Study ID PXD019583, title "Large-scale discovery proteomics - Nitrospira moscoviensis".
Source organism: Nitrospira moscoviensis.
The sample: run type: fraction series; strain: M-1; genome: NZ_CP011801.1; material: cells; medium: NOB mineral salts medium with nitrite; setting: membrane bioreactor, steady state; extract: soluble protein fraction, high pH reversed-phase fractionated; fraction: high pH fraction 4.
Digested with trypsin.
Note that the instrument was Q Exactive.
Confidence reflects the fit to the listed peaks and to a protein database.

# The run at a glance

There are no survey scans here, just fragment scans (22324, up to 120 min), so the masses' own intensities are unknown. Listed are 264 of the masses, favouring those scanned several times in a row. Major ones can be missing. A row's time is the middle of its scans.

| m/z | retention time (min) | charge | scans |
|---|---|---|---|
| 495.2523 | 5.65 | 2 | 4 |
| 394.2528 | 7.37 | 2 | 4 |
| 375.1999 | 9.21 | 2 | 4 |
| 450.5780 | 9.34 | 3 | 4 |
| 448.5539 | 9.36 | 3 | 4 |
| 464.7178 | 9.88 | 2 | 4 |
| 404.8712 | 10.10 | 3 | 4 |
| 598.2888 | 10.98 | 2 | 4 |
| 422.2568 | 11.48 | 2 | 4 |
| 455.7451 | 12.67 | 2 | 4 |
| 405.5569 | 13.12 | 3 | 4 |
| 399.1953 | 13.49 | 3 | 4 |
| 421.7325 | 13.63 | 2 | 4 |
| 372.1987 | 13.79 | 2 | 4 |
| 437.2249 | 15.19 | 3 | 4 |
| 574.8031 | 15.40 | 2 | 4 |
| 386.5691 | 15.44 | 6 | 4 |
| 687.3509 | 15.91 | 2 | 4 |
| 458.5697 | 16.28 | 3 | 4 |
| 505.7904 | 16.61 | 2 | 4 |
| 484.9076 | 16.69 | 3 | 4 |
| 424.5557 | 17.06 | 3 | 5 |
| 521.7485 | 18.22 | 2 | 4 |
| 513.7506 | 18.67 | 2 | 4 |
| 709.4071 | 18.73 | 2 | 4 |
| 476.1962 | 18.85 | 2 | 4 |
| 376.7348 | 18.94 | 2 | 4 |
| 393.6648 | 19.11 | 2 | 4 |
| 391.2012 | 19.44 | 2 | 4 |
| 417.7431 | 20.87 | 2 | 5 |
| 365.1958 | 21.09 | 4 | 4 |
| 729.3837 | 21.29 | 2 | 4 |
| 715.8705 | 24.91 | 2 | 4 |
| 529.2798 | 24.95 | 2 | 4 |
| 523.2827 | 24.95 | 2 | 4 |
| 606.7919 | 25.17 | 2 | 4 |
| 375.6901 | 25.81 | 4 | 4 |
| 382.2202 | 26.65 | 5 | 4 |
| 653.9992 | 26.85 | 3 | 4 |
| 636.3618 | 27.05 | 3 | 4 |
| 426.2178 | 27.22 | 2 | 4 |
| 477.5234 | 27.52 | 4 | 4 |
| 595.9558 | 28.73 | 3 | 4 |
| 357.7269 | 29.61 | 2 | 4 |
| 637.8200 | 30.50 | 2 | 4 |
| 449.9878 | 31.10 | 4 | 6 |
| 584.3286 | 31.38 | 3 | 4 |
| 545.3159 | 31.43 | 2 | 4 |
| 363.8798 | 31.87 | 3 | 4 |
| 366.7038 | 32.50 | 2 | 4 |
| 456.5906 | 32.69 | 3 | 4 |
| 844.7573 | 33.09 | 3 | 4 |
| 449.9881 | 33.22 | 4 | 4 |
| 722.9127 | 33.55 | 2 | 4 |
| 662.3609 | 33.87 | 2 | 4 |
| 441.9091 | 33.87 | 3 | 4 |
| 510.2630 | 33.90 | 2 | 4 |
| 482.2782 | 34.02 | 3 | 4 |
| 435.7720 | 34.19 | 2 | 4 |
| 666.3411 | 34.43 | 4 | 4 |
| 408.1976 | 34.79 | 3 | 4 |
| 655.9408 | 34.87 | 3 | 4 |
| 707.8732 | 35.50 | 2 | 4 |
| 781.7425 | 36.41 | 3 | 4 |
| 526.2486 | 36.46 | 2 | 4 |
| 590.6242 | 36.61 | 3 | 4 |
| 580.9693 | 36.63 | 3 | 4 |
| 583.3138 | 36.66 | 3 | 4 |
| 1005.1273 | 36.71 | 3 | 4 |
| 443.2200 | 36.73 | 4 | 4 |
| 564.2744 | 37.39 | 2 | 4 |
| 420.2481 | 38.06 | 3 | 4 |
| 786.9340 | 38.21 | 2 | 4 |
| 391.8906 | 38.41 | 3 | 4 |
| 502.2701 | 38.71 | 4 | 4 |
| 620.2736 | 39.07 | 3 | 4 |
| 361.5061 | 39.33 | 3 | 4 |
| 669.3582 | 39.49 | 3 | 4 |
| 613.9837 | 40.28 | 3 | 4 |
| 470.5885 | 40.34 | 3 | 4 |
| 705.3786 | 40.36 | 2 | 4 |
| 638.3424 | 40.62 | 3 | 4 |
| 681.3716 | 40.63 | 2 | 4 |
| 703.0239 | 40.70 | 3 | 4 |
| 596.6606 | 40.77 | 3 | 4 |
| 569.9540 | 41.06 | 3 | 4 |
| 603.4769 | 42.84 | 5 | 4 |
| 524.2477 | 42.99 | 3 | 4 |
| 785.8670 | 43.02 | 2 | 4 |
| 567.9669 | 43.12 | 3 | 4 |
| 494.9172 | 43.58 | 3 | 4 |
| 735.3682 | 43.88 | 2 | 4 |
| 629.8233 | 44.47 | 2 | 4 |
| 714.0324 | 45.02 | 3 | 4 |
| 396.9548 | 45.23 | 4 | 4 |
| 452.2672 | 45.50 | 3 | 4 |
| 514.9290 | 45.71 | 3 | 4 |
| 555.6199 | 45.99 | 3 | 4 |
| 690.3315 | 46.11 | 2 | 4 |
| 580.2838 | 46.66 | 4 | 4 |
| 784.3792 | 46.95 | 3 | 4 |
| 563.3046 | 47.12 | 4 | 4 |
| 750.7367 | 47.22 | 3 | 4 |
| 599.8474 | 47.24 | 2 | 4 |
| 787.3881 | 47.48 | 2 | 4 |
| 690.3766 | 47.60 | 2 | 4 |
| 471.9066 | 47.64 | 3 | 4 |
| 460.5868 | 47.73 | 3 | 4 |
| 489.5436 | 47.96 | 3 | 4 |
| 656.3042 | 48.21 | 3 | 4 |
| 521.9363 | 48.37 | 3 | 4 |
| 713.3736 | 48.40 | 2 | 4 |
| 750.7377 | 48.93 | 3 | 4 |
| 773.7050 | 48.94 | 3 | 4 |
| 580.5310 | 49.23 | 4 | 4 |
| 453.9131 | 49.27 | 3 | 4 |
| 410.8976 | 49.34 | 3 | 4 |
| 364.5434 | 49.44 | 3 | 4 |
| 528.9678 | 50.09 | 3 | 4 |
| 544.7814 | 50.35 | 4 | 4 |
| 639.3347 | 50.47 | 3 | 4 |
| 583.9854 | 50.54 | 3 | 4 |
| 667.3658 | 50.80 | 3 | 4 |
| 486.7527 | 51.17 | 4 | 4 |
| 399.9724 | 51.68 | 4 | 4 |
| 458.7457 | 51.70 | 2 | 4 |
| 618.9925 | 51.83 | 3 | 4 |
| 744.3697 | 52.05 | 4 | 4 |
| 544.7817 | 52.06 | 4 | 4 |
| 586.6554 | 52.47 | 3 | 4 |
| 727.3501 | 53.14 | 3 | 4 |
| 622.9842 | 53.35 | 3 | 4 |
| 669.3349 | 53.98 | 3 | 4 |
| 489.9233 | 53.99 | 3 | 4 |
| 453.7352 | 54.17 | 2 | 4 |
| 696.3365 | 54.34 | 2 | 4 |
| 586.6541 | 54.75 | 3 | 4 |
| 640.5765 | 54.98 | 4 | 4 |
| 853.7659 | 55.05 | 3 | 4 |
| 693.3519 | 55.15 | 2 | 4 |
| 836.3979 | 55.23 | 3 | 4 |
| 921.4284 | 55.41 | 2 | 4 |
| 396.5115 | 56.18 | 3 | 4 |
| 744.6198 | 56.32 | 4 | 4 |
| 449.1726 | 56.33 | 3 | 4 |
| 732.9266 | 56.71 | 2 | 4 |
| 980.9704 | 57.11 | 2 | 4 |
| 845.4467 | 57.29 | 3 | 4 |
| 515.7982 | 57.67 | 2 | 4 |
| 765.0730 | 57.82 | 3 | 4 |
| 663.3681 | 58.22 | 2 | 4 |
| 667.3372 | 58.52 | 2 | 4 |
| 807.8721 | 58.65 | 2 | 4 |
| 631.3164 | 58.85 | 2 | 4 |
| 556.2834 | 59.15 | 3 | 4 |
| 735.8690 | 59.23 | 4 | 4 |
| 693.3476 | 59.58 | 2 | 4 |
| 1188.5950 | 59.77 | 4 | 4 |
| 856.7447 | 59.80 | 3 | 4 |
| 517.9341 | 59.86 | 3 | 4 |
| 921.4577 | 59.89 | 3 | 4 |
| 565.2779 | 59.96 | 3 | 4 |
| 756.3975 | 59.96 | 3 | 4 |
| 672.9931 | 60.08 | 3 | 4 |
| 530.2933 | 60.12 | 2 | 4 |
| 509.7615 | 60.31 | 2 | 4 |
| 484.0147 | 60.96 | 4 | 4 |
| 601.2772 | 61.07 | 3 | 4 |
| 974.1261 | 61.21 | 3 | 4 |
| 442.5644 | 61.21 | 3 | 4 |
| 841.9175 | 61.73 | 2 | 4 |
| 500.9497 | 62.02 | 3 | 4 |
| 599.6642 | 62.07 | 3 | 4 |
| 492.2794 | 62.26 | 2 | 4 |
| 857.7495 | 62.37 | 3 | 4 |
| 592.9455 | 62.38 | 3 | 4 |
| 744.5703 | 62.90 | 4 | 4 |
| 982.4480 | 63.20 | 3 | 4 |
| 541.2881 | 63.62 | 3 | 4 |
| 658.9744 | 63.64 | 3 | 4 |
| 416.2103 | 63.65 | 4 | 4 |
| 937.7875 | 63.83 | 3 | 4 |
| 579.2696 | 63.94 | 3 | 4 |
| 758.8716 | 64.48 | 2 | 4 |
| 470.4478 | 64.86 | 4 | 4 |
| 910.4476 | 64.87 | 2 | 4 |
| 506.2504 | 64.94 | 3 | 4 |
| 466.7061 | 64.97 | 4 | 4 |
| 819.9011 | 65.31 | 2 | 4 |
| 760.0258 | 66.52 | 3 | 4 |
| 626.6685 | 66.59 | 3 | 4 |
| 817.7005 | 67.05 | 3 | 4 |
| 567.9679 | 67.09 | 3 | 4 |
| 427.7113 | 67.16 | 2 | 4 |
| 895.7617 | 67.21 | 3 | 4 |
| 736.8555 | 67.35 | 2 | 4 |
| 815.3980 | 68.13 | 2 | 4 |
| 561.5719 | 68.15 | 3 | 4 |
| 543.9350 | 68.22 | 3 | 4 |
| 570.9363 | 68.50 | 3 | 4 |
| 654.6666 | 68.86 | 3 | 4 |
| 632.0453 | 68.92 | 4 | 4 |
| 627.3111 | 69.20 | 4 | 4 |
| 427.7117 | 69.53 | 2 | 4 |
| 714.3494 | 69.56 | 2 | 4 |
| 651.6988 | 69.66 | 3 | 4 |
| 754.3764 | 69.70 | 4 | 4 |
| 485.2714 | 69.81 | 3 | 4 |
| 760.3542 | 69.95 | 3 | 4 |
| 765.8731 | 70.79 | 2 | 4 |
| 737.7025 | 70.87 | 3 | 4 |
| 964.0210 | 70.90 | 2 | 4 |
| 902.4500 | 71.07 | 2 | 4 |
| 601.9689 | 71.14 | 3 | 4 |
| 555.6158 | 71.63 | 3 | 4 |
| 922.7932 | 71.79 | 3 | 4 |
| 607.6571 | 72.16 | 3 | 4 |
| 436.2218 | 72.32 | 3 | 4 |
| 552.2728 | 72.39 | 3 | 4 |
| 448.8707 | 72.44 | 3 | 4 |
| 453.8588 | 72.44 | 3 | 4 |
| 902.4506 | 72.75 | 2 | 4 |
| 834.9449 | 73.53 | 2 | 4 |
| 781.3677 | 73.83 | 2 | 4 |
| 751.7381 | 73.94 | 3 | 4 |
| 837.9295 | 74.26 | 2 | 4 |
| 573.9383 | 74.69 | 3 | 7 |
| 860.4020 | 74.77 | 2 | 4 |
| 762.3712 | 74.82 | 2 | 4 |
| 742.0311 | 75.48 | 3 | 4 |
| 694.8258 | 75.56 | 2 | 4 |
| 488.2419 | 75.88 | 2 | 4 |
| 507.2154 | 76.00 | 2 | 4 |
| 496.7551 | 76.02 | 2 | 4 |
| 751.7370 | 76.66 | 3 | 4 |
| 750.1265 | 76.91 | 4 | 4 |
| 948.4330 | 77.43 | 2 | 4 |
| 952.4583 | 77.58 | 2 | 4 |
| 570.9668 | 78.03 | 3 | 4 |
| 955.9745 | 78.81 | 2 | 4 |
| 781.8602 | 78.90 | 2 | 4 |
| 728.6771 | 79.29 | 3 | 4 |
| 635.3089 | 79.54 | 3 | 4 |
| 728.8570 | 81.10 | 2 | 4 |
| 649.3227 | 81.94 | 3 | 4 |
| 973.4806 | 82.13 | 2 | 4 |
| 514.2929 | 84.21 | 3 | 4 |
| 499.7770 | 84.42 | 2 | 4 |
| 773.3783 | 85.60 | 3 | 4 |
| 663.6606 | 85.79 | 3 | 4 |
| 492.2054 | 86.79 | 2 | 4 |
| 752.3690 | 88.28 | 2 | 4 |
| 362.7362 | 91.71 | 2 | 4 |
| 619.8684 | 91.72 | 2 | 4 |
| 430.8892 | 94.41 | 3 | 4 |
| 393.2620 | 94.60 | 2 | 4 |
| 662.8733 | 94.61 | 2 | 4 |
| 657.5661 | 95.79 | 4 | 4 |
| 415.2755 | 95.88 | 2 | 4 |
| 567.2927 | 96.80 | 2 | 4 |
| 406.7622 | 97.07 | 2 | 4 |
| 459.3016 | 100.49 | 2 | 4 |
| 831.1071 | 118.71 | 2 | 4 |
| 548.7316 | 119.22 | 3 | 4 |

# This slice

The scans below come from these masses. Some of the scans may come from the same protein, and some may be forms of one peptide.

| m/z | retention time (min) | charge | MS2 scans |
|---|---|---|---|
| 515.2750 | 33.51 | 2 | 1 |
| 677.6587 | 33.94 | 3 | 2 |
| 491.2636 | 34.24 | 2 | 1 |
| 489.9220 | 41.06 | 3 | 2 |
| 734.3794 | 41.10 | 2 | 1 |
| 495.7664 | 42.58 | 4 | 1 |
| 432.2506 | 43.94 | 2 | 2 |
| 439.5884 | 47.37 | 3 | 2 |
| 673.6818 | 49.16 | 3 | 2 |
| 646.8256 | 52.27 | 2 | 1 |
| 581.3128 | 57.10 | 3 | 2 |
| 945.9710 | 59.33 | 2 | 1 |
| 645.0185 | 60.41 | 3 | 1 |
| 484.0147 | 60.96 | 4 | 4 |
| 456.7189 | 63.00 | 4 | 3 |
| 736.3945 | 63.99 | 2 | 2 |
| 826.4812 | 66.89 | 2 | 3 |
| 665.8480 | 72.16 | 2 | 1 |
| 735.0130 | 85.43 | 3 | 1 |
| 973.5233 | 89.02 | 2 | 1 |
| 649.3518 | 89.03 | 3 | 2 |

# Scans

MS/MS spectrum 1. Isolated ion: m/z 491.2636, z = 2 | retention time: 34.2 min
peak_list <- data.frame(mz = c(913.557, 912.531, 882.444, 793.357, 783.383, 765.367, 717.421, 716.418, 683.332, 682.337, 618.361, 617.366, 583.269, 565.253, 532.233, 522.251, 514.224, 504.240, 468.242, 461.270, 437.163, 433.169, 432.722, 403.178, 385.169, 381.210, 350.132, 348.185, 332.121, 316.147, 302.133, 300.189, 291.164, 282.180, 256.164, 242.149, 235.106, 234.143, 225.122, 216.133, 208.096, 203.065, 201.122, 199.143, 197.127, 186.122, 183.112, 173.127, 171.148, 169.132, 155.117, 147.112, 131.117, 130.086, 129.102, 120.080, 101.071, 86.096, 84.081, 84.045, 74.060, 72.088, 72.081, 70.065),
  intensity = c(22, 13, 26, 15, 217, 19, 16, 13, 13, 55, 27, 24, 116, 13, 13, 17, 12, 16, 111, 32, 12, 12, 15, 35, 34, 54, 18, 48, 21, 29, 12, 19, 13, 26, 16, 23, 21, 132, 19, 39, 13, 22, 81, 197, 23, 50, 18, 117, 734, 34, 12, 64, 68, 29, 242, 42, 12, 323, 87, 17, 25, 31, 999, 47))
Peaks accounted for: y1 +K at 147.112 | y2 +S at 234.143 | y3 +F at 381.210 | y4 +S at 468.242 | y5 +D at 583.269 | y6 +V at 682.337 | y7 +T at 783.383 | y8 +V at 882.444 | b2 +VV at 199.143 | b3 +T at 300.189 | y1-H2O at 129.102 | y1-NH3 at 130.086 | y2-H2O at 216.133 | y5-H2O at 565.253 | y7-H2O at 765.367 | y8-H2O++ at 432.722 | b3-H2O at 282.180 | a2 at 171.148 | VT-CO internal at 173.127 | VT-H2O internal at 183.112 | VT internal at 201.122 | DS internal at 203.065 | SF internal at 235.106 | VDS internal at 302.133 | TVD internal at 316.147 | DSF-H2O internal at 332.121 | DSF internal at 350.132 | TVDS internal at 403.178 | DSFS internal at 437.163 | imm. V at 72.081 | imm. T at 74.060 | imm. K-NH3 at 84.081 | imm. F at 120.080
Call: VVTVDSFSK - 99%
From: Alanine--tRNA ligase (alaS, A0A0K2GD80)

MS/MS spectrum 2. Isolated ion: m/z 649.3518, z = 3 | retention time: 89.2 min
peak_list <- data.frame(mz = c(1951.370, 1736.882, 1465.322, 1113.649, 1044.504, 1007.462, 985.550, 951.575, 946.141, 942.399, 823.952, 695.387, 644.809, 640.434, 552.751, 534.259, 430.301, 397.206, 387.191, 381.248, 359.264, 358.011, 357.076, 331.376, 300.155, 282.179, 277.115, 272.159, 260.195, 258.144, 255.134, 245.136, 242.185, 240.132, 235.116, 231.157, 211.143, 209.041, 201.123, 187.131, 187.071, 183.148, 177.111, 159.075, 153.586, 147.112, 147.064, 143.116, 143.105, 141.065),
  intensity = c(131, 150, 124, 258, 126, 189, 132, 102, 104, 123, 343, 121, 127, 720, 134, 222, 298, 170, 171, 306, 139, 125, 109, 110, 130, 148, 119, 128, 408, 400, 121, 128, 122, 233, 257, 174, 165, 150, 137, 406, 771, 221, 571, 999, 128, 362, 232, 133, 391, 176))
Peaks accounted for: y1 +K at 147.112 | y2 +I at 260.195 | y3 +V at 359.264 | y4 +A at 430.301 | y6 +PI at 640.434 | y9 +ETD at 985.550 | y10 +K at 1113.649 | y12++ +FE at 695.387 | y15++ +SGL at 823.952 | b2 +DA at 187.071 | b3 +I at 300.155 | b4 +S at 387.191 | y2-H2O at 242.185 | b12-H2O++ at 644.809 | a2 at 159.075 | a3 at 272.159 | PI-CO internal at 183.148 | IS internal at 201.123 | PI internal at 211.143 | EK-H2O internal at 240.132 | EK internal at 258.144 | FE internal at 277.115 | PIA internal at 282.179 | PIAV internal at 381.248 | DPIA internal at 397.206
Call: DAISGLFEKETDPIAVIK - 99%
From: Phosphate transport regulator (NITMOv2_0712, A0A0K2G864)

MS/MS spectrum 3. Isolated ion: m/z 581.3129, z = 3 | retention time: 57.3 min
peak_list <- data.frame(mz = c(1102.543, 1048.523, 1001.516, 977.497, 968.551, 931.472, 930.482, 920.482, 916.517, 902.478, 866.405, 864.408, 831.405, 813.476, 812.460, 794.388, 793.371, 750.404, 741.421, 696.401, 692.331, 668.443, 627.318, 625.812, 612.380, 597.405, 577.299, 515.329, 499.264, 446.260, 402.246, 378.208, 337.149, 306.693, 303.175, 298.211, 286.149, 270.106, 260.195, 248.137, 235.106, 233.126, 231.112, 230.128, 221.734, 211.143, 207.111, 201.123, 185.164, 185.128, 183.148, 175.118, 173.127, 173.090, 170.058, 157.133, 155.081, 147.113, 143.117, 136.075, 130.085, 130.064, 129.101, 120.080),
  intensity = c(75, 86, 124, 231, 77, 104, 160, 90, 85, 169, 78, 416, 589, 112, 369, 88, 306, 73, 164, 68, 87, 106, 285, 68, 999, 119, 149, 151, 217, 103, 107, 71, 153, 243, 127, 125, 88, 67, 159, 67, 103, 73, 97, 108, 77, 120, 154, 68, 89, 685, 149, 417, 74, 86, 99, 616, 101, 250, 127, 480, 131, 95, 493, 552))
Peaks accounted for: y1 +R at 175.118 | y2 +Q at 303.175 | y3 +V at 402.246 | y4 +L at 515.329 | y5 +P at 612.380 | y5++ at 306.693 | y6 +E at 741.421 | y7 +A at 812.460 | y9 +GV at 968.551 | b4 at 499.264 | b5 +Q at 627.318 | b7 +FG at 831.405 | b8 +V at 930.482 | b9 +A at 1001.516 | y2-NH3 at 286.149 | a8 at 902.478 | imm. F at 120.080
Call: NRIDQFGVAEPLVQR - 99%
From: Protein translocase subunit SecD (secD, A0A0K2GGE0)

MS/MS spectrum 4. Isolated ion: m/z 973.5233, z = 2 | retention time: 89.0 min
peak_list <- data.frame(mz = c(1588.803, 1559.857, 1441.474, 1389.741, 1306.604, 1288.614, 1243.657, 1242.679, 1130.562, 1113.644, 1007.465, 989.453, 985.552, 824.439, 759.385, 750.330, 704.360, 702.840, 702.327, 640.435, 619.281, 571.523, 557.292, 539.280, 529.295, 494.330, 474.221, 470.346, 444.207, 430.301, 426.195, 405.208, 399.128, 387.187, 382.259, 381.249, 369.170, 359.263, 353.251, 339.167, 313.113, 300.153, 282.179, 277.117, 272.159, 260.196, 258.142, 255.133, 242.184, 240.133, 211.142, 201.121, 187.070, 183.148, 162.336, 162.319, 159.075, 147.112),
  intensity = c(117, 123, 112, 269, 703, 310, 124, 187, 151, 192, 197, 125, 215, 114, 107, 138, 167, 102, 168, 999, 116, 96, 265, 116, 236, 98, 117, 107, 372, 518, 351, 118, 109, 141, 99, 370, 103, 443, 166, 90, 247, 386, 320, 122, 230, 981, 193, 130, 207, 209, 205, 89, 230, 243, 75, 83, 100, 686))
The same neutral mass as scan 2, at another charge and at about the same time. Shared peaks include that scan's b4, y1, y2, y3, y4, y6, y9 and y10.
Peaks accounted for: y1 +K at 147.112 | y2 +I at 260.196 | y3 +V at 359.263 | y4 +A at 430.301 | y6 +PI at 640.435 | y9 +ETD at 985.552 | y10 +K at 1113.644 | y11 +E at 1242.679 | y12 +F at 1389.741 | y14 +GL at 1559.857 | b2 +DA at 187.070 | b3 +I at 300.153 | b4 +S at 387.187 | b5 +G at 444.207 | b6 +L at 557.292 | b7 +F at 704.360 | b12 at 1306.604 | b13++ +P at 702.327 | y2-H2O at 242.184 | b4-H2O at 369.170 | b5-H2O at 426.195 | b6-H2O at 539.280 | a2 at 159.075 | a3 at 272.159 | a6 at 529.295 | PI-CO internal at 183.148 | IS internal at 201.121 | PI internal at 211.142 | EK-H2O internal at 240.133 | EK internal at 258.142 | FE internal at 277.117 | PIA internal at 282.179 | PIAV internal at 381.249 | FEK internal at 405.208 | PIAVI internal at 494.330
Call: DAISGLFEKETDPIAVIK - 99%
From: Phosphate transport regulator (NITMOv2_0712, A0A0K2G864)

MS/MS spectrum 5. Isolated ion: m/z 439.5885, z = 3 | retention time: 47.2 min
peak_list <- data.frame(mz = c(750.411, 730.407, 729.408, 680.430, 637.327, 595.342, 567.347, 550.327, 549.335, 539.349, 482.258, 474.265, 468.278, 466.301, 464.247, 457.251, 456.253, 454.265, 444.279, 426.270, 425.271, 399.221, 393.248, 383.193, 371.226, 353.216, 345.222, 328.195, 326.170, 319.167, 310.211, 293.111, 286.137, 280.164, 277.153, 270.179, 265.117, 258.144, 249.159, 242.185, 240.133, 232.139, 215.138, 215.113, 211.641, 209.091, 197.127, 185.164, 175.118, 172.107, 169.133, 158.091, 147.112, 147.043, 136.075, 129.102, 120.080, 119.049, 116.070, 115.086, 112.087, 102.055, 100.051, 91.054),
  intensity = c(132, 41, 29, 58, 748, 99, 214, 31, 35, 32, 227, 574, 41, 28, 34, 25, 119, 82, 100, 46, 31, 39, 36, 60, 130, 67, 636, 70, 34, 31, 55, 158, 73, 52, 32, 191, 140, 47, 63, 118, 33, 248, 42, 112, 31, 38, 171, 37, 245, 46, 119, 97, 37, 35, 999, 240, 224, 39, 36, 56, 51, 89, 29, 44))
Peaks accounted for: y1 +R at 175.118 | y2 +G at 232.139 | y3 +I at 345.222 | y4 +E at 474.265 | y5 +Y at 637.327 | y5++ at 319.167 | y6 +I at 750.411 | b2 +IK at 242.185 | b3 +E at 371.226 | b4 +P at 468.278 | b5 +V at 567.347 | b6 +I at 680.430 | y1-NH3 at 158.091 | y2-NH3 at 215.113 | y3-NH3 at 328.195 | y4-H2O at 456.253 | b3-H2O at 353.216 | b5-H2O at 549.335 | a5 at 539.349 | PV-CO internal at 169.133 | PV internal at 197.127 | KE-H2O internal at 240.133 | IY-CO internal at 249.159 | KE internal at 258.144 | YE-CO internal at 265.117 | IY internal at 277.153 | YE internal at 293.111 | PVI internal at 310.211 | EPV internal at 326.170 | KEPV internal at 454.265 | imm. E at 102.055 | imm. R-NH3 at 112.087 | imm. Y at 136.075
Call: IKEPVIYEIGR - 99%
From: NIL domain-containing protein (NITMOv2_2401, A0A0K2GCX8)

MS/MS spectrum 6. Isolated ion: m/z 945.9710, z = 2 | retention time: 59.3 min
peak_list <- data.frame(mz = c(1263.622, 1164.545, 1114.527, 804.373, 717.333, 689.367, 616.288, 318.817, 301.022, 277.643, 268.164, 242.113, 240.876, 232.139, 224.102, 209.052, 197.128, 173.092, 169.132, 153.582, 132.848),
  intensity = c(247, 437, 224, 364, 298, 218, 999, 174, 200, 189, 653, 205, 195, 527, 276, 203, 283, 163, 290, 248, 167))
Peaks accounted for: y6 at 616.288 | y7 +T at 717.333 | y8 +S at 804.373 | y12 at 1164.545 | y13 +V at 1263.622 | b2 +AT at 173.092 | b3-H2O at 242.113 | PV-CO internal at 169.132 | PV internal at 197.128 | PVA internal at 268.164
Call: ATSTPVAVGFGVSTPEDAGK - 90%
From: Tryptophan synthase alpha chain (trpA, A0A0K2GCL9)

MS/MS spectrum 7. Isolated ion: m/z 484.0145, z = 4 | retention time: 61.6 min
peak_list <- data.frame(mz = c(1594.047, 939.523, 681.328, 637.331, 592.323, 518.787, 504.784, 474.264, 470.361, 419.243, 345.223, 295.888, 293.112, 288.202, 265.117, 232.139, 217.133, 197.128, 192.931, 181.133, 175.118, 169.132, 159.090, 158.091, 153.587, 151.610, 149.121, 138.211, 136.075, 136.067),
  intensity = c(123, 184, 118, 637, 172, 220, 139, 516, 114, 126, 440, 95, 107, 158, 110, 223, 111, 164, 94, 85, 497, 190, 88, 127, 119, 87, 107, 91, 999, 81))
Against scan 5, this peptide measures about 616.29 Da heavier. Recurring here: scan 5's y1, y2, y3, y4 and y5.
Peaks accounted for: y1 +R at 175.118 | y2 +G at 232.139 | y3 +I at 345.223 | y4 +E at 474.264 | y5 +Y at 637.331 | b10++ at 592.323 | y1-NH3 at 158.091 | a2 at 217.133 | PV-CO internal at 169.132 | PV internal at 197.128 | YE-CO internal at 265.117 | YE internal at 293.112 | imm. Y at 136.075
Call: FPEDKIKEPVIYEIGR - 90%
From: NIL domain-containing protein (NITMOv2_2401, A0A0K2GCX8)

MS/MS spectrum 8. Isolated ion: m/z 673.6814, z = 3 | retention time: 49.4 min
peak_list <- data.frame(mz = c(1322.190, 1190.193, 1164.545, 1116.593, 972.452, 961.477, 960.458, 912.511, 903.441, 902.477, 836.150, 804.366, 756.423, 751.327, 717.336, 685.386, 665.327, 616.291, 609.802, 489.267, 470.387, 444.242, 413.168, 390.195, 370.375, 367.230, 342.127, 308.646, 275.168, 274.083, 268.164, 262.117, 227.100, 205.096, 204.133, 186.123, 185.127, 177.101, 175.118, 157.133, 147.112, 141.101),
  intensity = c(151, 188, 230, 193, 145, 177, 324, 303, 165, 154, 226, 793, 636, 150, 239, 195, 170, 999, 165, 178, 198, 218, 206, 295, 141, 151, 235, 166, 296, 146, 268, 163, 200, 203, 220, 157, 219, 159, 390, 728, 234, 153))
Compared with scan 6, the neutral mass is about 128.09 Da heavier. Shared peaks include that scan's y6, y7, y8 and y12.
Peaks accounted for: y1 +K at 147.112 | y2 +G at 204.133 | y3 +A at 275.168 | y4 +D at 390.195 | y6 +PE at 616.291 | y6++ at 308.646 | y7 +T at 717.336 | y8 +S at 804.366 | y9 +V at 903.441 | y10 +G at 960.458 | y12 +GF at 1164.545 | b5 at 489.267 | b7 +PV at 685.386 | b8 +A at 756.423 | b10 +VG at 912.511 | b12 +FG at 1116.593 | y2-H2O at 186.123 | GF-CO internal at 177.101 | GF internal at 205.096 | PE internal at 227.100 | GFG internal at 262.117 | PVA internal at 268.164 | PED internal at 342.127 | PVAV internal at 367.230
Call: KATSTPVAVGFGVSTPEDAGK - 99%
From: Tryptophan synthase alpha chain (trpA, A0A0K2GCL9)

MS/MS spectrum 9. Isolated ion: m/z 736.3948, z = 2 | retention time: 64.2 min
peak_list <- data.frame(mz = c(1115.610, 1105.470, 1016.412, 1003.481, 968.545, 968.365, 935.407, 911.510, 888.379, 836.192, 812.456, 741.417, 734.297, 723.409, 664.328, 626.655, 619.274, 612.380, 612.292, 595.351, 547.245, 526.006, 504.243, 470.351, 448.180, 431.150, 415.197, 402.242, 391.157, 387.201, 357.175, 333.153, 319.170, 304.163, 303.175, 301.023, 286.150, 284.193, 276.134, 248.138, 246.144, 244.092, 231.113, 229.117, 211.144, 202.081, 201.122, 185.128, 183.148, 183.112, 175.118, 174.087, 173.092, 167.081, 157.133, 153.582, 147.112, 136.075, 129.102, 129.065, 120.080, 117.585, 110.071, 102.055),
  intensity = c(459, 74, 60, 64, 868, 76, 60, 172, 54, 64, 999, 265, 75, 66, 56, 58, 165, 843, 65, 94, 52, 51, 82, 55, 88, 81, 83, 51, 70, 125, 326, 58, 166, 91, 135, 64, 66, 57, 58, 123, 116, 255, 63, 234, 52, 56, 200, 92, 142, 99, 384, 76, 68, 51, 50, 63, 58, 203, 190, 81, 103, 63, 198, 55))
Relative to scan 3, the neutral mass is about 270.14 Da lighter. The peaks in common include scan 3's y1, y2, y3, y5, y6, y7 and y9. Moved by the same mass: scan 3's b4 to 229.117 (b2 here), b5 to 357.175 (b3 here).
Peaks accounted for: y1 +R at 175.118 | y2 +Q at 303.175 | y3 +V at 402.242 | y5 +PL at 612.380 | y6 +E at 741.417 | y7 +A at 812.456 | y8 +V at 911.510 | y9 +G at 968.545 | y10 +F at 1115.610 | b2 +ID at 229.117 | b3 +Q at 357.175 | b4 +F at 504.243 | y2-NH3 at 286.150 | y5-NH3 at 595.351 | y6-H2O at 723.409 | a2 at 201.122 | PL-CO internal at 183.148 | PL internal at 211.144 | DQ internal at 244.092 | QF-CO internal at 248.138 | QF internal at 276.134 | FGV internal at 304.163 | QFG internal at 333.153 | DQF internal at 391.157 | DQFG internal at 448.180 | imm. E at 102.055 | imm. F at 120.080
Call: IDQFGVAEPLVQR - 99%
From: Protein translocase subunit SecD (secD, A0A0K2GGE0)

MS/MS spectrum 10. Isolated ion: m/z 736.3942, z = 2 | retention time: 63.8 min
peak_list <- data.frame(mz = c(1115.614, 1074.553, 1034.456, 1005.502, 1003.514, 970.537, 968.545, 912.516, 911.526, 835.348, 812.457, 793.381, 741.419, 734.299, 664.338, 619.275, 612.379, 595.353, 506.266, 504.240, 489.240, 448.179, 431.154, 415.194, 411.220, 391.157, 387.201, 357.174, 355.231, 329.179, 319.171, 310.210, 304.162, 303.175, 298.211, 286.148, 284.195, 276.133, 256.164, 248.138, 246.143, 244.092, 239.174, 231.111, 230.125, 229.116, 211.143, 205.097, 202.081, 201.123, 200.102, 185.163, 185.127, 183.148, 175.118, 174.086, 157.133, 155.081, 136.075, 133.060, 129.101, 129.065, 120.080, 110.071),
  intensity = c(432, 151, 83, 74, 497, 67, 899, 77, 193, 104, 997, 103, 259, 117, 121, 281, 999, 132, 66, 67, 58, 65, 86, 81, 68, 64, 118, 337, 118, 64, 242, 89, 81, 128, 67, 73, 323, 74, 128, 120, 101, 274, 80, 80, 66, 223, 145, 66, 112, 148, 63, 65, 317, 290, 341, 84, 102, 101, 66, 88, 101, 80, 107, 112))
The same precursor as scan 9 and at about the same time. Shared peaks include scan 9's y1, y2, y5, y6, y7, y8, y9 and y10.
Peaks accounted for: y1 +R at 175.118 | y2 +Q at 303.175 | y5 +PLV at 612.379 | y6 +E at 741.419 | y7 +A at 812.457 | y8 +V at 911.526 | y9 +G at 968.545 | y10 +F at 1115.614 | b2 +ID at 229.116 | b3 +Q at 357.174 | b4 +F at 504.240 | y2-NH3 at 286.148 | y5-NH3 at 595.353 | a2 at 201.123 | a3 at 329.179 | PL-CO internal at 183.148 | FG internal at 205.097 | PL internal at 211.143 | DQ internal at 244.092 | QF-CO internal at 248.138 | QF internal at 276.133 | FGV internal at 304.162 | PLV internal at 310.210 | DQF internal at 391.157 | AEPL internal at 411.220 | DQFG internal at 448.179 | imm. F at 120.080
Call: IDQFGVAEPLVQR - 99%
From: Protein translocase subunit SecD (secD, A0A0K2GGE0)

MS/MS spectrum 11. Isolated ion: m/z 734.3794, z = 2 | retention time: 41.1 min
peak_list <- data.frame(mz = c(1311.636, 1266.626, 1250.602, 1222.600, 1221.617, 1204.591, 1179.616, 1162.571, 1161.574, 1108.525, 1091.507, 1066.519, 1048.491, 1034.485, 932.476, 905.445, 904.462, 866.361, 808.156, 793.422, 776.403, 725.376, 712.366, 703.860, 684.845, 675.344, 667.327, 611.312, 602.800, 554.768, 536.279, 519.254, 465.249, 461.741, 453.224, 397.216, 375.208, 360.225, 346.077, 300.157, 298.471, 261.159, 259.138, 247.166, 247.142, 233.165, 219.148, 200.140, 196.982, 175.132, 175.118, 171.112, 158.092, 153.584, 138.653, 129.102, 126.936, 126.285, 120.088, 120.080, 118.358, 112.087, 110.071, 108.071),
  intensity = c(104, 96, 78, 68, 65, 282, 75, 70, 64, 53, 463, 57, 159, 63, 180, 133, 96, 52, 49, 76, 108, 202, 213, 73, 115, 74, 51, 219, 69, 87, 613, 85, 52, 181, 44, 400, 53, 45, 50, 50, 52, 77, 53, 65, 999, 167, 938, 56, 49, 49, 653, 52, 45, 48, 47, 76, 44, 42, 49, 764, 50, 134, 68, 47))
Peaks accounted for: y1 +R at 175.118 | y4 +PYT at 536.279 | y6 +TR at 793.422 | y6++ at 397.216 | y7++ +E at 461.741 | y9 +GE at 1108.525 | y9++ at 554.768 | y10 +L at 1221.617 | y10++ at 611.312 | y11++ +F at 684.845 | b2 +VF at 247.142 | b3 +L at 360.225 | b8 at 932.476 | y1-NH3 at 158.092 | y2-NH3 at 259.138 | y4-NH3 at 519.254 | y5-NH3 at 675.344 | y6-NH3 at 776.403 | y7-H2O at 904.462 | y7-NH3 at 905.445 | y7-NH3++ at 453.224 | y8-NH3 at 1034.485 | y9-NH3 at 1091.507 | y10-NH3 at 1204.591 | y10-NH3++ at 602.800 | a2 at 219.148 | p-H2O++ at 725.376 | LG internal at 171.112 | FL-CO internal at 233.165 | FL internal at 261.159 | imm. R-NH3 at 112.087 | imm. F at 120.080
Call: VFLGEETRPYTR - 99%
From: Alanine--tRNA ligase (alaS, A0A0K2GD80)

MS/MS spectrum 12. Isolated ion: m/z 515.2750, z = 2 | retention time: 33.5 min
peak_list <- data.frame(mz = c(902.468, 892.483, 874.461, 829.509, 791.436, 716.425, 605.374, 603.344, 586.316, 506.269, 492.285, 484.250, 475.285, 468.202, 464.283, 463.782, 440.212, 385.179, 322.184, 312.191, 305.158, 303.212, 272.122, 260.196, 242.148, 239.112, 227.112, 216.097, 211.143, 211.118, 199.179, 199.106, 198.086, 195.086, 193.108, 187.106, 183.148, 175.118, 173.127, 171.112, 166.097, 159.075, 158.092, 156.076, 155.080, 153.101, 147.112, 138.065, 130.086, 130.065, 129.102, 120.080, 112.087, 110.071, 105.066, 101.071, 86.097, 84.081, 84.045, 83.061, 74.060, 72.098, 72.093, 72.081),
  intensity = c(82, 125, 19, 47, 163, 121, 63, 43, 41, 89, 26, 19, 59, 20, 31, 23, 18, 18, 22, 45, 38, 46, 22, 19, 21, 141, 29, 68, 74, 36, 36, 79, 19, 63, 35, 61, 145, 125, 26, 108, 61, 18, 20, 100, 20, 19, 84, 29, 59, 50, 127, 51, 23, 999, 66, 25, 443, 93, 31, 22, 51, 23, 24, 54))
Peaks accounted for: y1 +R at 175.118 | y2 +F at 322.184 | y4 +GL at 492.285 | y5 +I at 605.374 | y7 +GE at 791.436 | y8 +T at 892.483 | b2 +HT at 239.112 | y1-NH3 at 158.092 | y2-NH3 at 305.158 | a2 at 211.118 | p-H2O++ at 506.269 | TG internal at 159.075 | IG internal at 171.112 | imm. T at 74.060 | imm. E-H2O at 84.045 | imm. L/I at 86.097 | imm. H at 110.071 | imm. R-NH3 at 112.087 | imm. F at 120.080
Call: HTGEIGLFR - 99%
From: Alanine--tRNA ligase (alaS, A0A0K2GD80)
Apparently also in the isolation window: TPIIQGSALK, charge 2, m/z 514.31; its peaks: y1 at 147.112 | b2 at 199.106 | y2 at 260.196 | b3 at 312.191 | y5 at 475.285 | y6 at 603.344 | y7 at 716.425 | y8 at 829.509

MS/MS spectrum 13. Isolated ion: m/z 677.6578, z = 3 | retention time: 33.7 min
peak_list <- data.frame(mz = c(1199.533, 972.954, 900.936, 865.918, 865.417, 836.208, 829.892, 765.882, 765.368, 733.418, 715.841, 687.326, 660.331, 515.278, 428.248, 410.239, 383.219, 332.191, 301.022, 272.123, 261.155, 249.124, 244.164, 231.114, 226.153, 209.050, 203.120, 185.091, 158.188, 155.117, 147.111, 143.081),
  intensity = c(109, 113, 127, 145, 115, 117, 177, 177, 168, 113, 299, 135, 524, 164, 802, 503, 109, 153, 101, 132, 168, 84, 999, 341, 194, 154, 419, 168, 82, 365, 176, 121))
Peaks accounted for: y1 +K at 147.111 | y3 +GG at 261.155 | y4 +A at 332.191 | y15++ at 687.326 | y16++ +G at 715.841 | y17++ +V at 765.368 | y18++ +E at 829.892 | y19++ +A at 865.417 | y20++ +A at 900.936 | b2 +VM at 231.114 | a2 at 203.120 | AAE internal at 272.123 | y19++ isotope at 865.918
Call: VMAAEVGGTGGGRPEMAQAGGK - 90%
From: Alanine--tRNA ligase (alaS, A0A0K2GD80)

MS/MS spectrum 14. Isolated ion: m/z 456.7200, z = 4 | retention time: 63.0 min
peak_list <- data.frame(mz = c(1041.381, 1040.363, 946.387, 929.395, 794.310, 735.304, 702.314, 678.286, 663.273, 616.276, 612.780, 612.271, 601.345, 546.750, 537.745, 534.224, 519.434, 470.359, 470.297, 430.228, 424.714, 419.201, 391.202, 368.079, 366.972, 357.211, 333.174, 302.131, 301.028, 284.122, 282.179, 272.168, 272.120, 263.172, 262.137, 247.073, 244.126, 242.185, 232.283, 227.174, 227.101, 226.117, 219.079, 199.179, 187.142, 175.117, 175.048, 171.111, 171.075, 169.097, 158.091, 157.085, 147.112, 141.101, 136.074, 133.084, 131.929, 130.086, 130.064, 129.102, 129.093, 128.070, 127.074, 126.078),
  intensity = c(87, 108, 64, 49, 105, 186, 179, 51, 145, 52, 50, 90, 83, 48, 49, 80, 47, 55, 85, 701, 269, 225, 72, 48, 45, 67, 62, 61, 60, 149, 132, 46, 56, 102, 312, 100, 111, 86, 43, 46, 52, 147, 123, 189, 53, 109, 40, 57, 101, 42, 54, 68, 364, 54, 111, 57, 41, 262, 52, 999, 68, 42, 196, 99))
Peaks accounted for: y1 +K at 147.112 | y2 +D at 262.137 | y3 +A at 333.174 | y4 +P at 430.228 | y7++ +FRD at 424.714 | y9++ +ED at 546.750 | y10++ +M at 612.271 | y12++ +DM at 735.304 | b2 +LL at 227.174 | b4 +KD at 470.297 | b5 +M at 601.345 | y1-H2O at 129.102 | y1-NH3 at 130.086 | y2-H2O at 244.126 | y9-H2O++ at 537.745 | a2 at 199.179 | DPA internal at 284.122 | LKD internal at 357.211 | DFR internal at 419.201 | DFRD internal at 534.224
Call: LLKDMMEDFRDPADK - 99%
From: Phosphate transport regulator (NITMOv2_0712, A0A0K2G864)

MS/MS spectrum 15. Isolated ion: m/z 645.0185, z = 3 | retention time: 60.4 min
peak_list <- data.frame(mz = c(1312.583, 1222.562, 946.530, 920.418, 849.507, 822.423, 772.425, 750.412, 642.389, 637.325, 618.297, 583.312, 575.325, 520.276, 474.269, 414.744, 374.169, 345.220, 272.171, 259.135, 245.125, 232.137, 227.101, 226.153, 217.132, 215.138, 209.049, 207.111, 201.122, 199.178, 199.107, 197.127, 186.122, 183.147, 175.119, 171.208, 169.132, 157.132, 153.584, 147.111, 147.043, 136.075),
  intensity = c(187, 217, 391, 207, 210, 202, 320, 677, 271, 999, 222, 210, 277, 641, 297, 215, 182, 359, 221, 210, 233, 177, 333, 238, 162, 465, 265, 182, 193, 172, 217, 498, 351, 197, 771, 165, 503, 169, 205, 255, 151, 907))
Same neutral mass as scan 7, in a different charge state. Shared peaks include that scan's y1, y2, y3, y4 and y5.
Peaks accounted for: y1 +R at 175.119 | y2 +G at 232.137 | y3 +I at 345.220 | y4 +E at 474.269 | y5 +Y at 637.325 | y6 +I at 750.412 | y8 +PV at 946.530 | b2 +FP at 245.125 | b3 +E at 374.169 | b10-H2O++ at 583.312 | a2 at 217.132 | PV-CO internal at 169.132 | PV internal at 197.127 | PE-CO internal at 199.107 | PE internal at 227.101 | imm. Y at 136.075
Call: FPEDKIKEPVIYEIGR - 99%
From: NIL domain-containing protein (NITMOv2_2401, A0A0K2GCX8)

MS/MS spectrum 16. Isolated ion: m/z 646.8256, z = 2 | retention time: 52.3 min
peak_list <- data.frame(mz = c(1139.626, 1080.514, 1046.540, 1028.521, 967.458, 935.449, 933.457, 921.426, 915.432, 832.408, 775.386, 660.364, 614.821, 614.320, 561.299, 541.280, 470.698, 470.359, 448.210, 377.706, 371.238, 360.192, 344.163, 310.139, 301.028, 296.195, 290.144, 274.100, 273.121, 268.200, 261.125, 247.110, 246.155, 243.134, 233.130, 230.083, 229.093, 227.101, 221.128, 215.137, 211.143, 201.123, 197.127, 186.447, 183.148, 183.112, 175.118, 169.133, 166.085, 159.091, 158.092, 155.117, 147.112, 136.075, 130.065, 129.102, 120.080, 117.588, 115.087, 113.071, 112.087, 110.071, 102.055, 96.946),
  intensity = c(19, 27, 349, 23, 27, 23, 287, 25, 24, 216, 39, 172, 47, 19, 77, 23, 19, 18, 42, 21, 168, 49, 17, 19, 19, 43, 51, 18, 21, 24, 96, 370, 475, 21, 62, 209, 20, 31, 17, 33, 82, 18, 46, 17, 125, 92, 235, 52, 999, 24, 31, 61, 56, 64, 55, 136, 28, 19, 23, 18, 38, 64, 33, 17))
Peaks accounted for: y1 +R at 175.118 | y2 +A at 246.155 | y4 +SD at 448.210 | y5 +L at 561.299 | y6 +V at 660.364 | y7 +D at 775.386 | y8 +G at 832.408 | y9 +T at 933.457 | y10 +L at 1046.540 | b2 +VM[+15.9949] at 247.110 | b3 +L at 360.192 | y1-NH3 at 158.092 | y10-H2O at 1028.521 | b2-CH4SO at 183.112 | b3-CH4SO at 296.195 | LT-H2O internal at 197.127 | LS internal at 201.123 | LT internal at 215.137 | M[+15.9949]L-CO internal at 233.130 | M[+15.9949]L internal at 261.125 | TGD internal at 274.100 | imm. R-NH3 at 112.087
Call: VM[+15.9949]LTGDVLSDAR - 99%
From: Protein translocase subunit SecD (secD, A0A0K2GGE0)

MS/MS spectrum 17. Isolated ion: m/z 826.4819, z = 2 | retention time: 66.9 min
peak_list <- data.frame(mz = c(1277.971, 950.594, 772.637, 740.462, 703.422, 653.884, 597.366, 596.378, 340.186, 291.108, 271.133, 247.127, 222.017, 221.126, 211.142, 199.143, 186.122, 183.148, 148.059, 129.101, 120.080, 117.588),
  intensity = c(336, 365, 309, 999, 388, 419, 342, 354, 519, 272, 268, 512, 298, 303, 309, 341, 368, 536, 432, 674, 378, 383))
Peaks accounted for: y1 +E at 148.059 | y2 +V at 247.127 | b7 at 740.462 | b9 +PI at 950.594 | b12++ +ELN at 653.884 | b13++ +V at 703.422 | PIE internal at 340.186
Call: KKGVLVDPIELNVVE - 90%
From: NIL domain-containing protein (NITMOv2_2401, A0A0K2GCX8)

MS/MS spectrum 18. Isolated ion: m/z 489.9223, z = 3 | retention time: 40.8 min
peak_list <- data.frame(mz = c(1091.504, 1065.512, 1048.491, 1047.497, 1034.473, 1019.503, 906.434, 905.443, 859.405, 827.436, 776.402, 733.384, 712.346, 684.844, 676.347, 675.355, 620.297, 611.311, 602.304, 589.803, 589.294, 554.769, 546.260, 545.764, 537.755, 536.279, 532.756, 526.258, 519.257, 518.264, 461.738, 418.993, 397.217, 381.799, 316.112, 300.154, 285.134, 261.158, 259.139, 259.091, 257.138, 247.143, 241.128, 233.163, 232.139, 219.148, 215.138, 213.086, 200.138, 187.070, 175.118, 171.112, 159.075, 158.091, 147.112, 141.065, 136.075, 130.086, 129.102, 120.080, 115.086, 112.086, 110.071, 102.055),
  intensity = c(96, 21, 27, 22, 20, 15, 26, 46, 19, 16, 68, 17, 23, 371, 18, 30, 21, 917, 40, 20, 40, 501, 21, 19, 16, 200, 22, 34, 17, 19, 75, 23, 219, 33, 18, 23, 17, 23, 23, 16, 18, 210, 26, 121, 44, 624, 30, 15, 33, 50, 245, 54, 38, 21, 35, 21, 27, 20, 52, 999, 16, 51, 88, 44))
Same neutral mass as scan 11, in a different charge state and at about the same time. The peaks in common include scan 11's b2, y1, y4, y6++, y7++, y9++, y10++ and y11++.
Peaks accounted for: y1 +R at 175.118 | y4 +PYT at 536.279 | y6++ +TR at 397.217 | y7++ +E at 461.738 | y8++ +E at 526.258 | y9++ +G at 554.769 | y10++ +L at 611.311 | y11++ +F at 684.844 | b2 +VF at 247.143 | y1-NH3 at 158.091 | y2-NH3 at 259.139 | y4-H2O at 518.264 | y4-NH3 at 519.257 | y5-NH3 at 675.355 | y6-NH3 at 776.402 | y7-NH3 at 905.443 | y9-NH3 at 1091.504 | y9-H2O++ at 545.764 | y9-NH3++ at 546.260 | y10-H2O++ at 602.304 | a2 at 219.148 | GE-CO internal at 159.075 | LG internal at 171.112 | GE internal at 187.070 | FL-CO internal at 233.163 | EE internal at 259.091 | FL internal at 261.158 | LGE internal at 300.154 | GEE internal at 316.112 | imm. E at 102.055 | imm. R-NH3 at 112.086 | imm. F at 120.080 | imm. Y at 136.075
Call: VFLGEETRPYTR - 99%
From: Alanine--tRNA ligase (alaS, A0A0K2GD80)

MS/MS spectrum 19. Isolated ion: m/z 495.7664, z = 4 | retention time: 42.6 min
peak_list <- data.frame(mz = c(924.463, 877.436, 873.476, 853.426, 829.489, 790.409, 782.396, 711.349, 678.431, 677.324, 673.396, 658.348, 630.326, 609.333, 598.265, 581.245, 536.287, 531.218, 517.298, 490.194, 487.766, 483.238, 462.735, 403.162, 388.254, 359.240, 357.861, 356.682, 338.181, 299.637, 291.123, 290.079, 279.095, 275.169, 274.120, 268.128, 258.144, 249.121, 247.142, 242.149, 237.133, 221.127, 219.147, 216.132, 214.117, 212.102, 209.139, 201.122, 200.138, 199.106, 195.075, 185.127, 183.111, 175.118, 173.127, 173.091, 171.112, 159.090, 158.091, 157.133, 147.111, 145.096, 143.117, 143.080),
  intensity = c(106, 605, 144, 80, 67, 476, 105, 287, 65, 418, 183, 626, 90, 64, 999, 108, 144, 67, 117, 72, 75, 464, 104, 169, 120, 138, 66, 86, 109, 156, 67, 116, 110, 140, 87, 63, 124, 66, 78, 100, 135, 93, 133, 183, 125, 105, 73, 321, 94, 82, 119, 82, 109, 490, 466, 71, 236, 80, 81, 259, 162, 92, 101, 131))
Peaks accounted for: y1 +R at 175.118 | y3 +LA at 359.240 | y6 +PSD at 658.348 | y8 +SK at 873.476 | y9++ +T at 487.766 | y10++ +P at 536.287 | y10+++ at 357.861 | b2 +AT at 173.091 | b6 at 609.333 | y1-NH3 at 158.091 | a2 at 145.096
Call: ATTVHVAIDPTSKPSDLAR isolated at M+1 - 90%
From: Riboflavin biosynthesis protein RibBA (ribBA, A0A0K2G9V5)
Apparently also in the isolation window: LSLC[+57.0215]ELQK, charge 2, m/z 495.77; its peaks: y1 at 147.111 | b2 at 201.122 | y2 at 275.169 | y3 at 388.254 | y4 at 517.298 | y5 at 677.324 | y6 at 790.409 | y7 at 877.436

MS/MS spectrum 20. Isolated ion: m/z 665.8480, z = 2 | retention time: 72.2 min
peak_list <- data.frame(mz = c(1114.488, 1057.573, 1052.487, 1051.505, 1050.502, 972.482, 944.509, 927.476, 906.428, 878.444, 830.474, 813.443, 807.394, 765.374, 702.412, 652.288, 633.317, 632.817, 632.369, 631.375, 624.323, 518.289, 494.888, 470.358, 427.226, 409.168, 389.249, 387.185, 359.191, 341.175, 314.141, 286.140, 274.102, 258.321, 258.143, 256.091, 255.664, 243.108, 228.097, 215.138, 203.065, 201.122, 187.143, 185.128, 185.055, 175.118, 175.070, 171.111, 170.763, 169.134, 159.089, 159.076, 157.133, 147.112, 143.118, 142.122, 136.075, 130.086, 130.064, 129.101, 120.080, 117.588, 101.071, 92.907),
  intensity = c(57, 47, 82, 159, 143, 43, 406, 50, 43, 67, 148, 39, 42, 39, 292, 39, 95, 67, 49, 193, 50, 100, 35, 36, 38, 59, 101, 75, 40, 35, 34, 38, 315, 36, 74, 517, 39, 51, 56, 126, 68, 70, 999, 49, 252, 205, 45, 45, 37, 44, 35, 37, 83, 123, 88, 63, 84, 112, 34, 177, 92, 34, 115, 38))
Peaks accounted for: y1 +R at 175.118 | y3 +TI at 389.249 | y4 +E at 518.289 | y5 +L at 631.375 | y6 +A at 702.412 | y7 +Q at 830.474 | y8 +N at 944.509 | b2 +DS at 203.065 | b3 +A at 274.102 | b4 +I at 387.185 | y7-NH3 at 813.443 | y8-NH3 at 927.476 | b2-H2O at 185.055 | b3-H2O at 256.091 | a2 at 175.070 | a4 at 359.191 | AI-CO internal at 157.133 | SA internal at 159.076 | AI internal at 185.128 | TI-CO internal at 187.143 | TI internal at 215.138 | NQ internal at 243.108 | AINQ internal at 427.226 | imm. Q at 101.071
Call: DSAINQALETIR - 99%
From: Protein translocase subunit SecD (secD, A0A0K2GGE0)

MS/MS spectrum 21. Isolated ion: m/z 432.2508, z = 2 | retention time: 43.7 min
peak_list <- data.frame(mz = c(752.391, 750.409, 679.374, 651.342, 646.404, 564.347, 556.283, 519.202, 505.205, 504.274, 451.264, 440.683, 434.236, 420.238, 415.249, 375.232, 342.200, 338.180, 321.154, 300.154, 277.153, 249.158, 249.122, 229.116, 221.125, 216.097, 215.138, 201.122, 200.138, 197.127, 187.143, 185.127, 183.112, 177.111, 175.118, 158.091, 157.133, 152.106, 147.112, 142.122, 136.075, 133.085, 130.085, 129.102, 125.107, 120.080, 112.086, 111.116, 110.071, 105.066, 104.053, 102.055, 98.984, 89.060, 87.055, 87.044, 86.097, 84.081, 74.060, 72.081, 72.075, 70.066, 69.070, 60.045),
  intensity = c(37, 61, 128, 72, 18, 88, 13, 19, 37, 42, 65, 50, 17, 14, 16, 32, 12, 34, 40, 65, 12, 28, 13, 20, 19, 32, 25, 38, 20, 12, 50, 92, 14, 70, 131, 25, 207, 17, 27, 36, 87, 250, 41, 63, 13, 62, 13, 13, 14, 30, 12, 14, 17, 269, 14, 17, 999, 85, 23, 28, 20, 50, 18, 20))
Peaks accounted for: y1 +R at 175.118 | y2 +Y at 338.180 | y3 +L at 451.264 | y4 +I at 564.347 | y5 +D at 679.374 | y6 +A at 750.409 | b2 +LA at 185.127 | b3 +D at 300.154 | y1-NH3 at 158.091 | y2-NH3 at 321.154 | y3-NH3 at 434.236 | a2 at 157.133 | DI-CO internal at 201.122 | DI internal at 229.116 | LY-CO internal at 249.158 | LY internal at 277.153 | DIL internal at 342.200 | imm. L/I at 86.097 | imm. R-NH3 at 112.086 | imm. Y at 136.075
Call: LADILYR - 65%; or LADLIYR - 30%
Leucine and isoleucine cannot be told apart here.
From: Phosphate transport regulator (NITMOv2_0712, A0A0K2G864)

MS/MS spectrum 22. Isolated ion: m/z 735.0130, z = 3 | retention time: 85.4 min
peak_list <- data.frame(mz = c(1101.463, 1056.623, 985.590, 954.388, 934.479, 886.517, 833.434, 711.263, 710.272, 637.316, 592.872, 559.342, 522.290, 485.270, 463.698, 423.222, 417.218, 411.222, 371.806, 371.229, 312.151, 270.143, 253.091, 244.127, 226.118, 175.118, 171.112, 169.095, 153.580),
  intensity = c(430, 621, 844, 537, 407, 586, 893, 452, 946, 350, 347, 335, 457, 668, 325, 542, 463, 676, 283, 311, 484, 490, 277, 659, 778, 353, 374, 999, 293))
Peaks accounted for: y3 +FEK at 423.222 | y4 +V at 522.290 | y5 +D at 637.316 | y7 +PV at 833.434 | y7++ at 417.218 | y8 +T at 934.479 | b6 at 710.272 | b8 +PF at 954.388 | b9 +F at 1101.463 | PAT internal at 270.143 | PVD internal at 312.151 | PVDV internal at 411.222
Call: VNDEHDPFFPATPVDVFEK - 90%
From: NodB homology domain-containing protein (NITMOv2_3389, A0A0K2GFQ0)
Apparently also in the isolation window: GIDKAVEVVVAELK, charge 2, m/z 735.43; its peaks: b2 at 171.112 | b5 at 485.270 | y5 at 559.342 | y8 at 886.517 | y9 at 985.590 | y10 at 1056.623

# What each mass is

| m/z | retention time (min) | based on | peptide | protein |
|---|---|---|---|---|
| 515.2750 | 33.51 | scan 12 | HTGEIGLFR | alaS |
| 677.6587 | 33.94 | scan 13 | VMAAEVGGTGGGRPEMAQAGGK | alaS |
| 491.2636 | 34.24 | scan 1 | VVTVDSFSK | alaS |
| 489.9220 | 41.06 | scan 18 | VFLGEETRPYTR | alaS |
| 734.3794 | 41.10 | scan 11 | VFLGEETRPYTR | alaS |
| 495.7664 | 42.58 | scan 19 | ATTVHVAIDPTSKPSDLAR isolated at M+1 | ribBA |
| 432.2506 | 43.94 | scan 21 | LADILYR (I or L uncertain) | Phosphate transport regulator (A0A0K2G864) |
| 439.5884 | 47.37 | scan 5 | IKEPVIYEIGR | NIL domain-containing protein (A0A0K2GCX8) |
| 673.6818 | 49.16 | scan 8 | KATSTPVAVGFGVSTPEDAGK | trpA |
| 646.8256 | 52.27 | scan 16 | VM[+15.9949]LTGDVLSDAR | secD |
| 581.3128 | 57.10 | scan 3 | NRIDQFGVAEPLVQR | secD |
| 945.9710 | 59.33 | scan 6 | ATSTPVAVGFGVSTPEDAGK | trpA |
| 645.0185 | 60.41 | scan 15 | FPEDKIKEPVIYEIGR | NIL domain-containing protein (A0A0K2GCX8) |
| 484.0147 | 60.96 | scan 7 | FPEDKIKEPVIYEIGR | NIL domain-containing protein (A0A0K2GCX8) |
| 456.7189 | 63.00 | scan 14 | LLKDMMEDFRDPADK | Phosphate transport regulator (A0A0K2G864) |
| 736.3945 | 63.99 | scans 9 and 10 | IDQFGVAEPLVQR | secD |
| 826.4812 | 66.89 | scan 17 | KKGVLVDPIELNVVE | NIL domain-containing protein (A0A0K2GCX8) |
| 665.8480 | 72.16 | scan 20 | DSAINQALETIR | secD |
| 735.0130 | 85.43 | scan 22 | VNDEHDPFFPATPVDVFEK | NodB homology domain-containing protein (A0A0K2GFQ0) |
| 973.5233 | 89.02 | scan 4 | DAISGLFEKETDPIAVIK | Phosphate transport regulator (A0A0K2G864) |
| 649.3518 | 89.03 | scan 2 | DAISGLFEKETDPIAVIK | Phosphate transport regulator (A0A0K2G864) |

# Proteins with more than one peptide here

- Scans 1, 11, 12, 13 and 18: 4 peptides of Alanine--tRNA ligase (alaS, A0A0K2GD80). These scans cover residues 50-61, 656-664, 674-682 and 834-855 of its 877 residues.
- Scans 2, 4, 14 and 21: 3 peptides of Phosphate transport regulator (NITMOv2_0712, A0A0K2G864). These scans cover residues 28-42, 113-119 and 158-175 of its 205 residues.
- Scans 3, 9, 10, 16 and 20: 4 peptides of Protein translocase subunit SecD (secD, A0A0K2GGE0). These scans cover residues 150-176 and 270-281 of its 547 residues.
- Scans 5, 7, 15 and 17: 3 peptides of NIL domain-containing protein (NITMOv2_2401, A0A0K2GCX8). These scans cover residues 10-25 and 65-79 of its 79 residues.
- Scans 6 and 8: 2 peptides of Tryptophan synthase alpha chain (trpA, A0A0K2GCL9). These scans cover residues 229-249 of its 302 residues.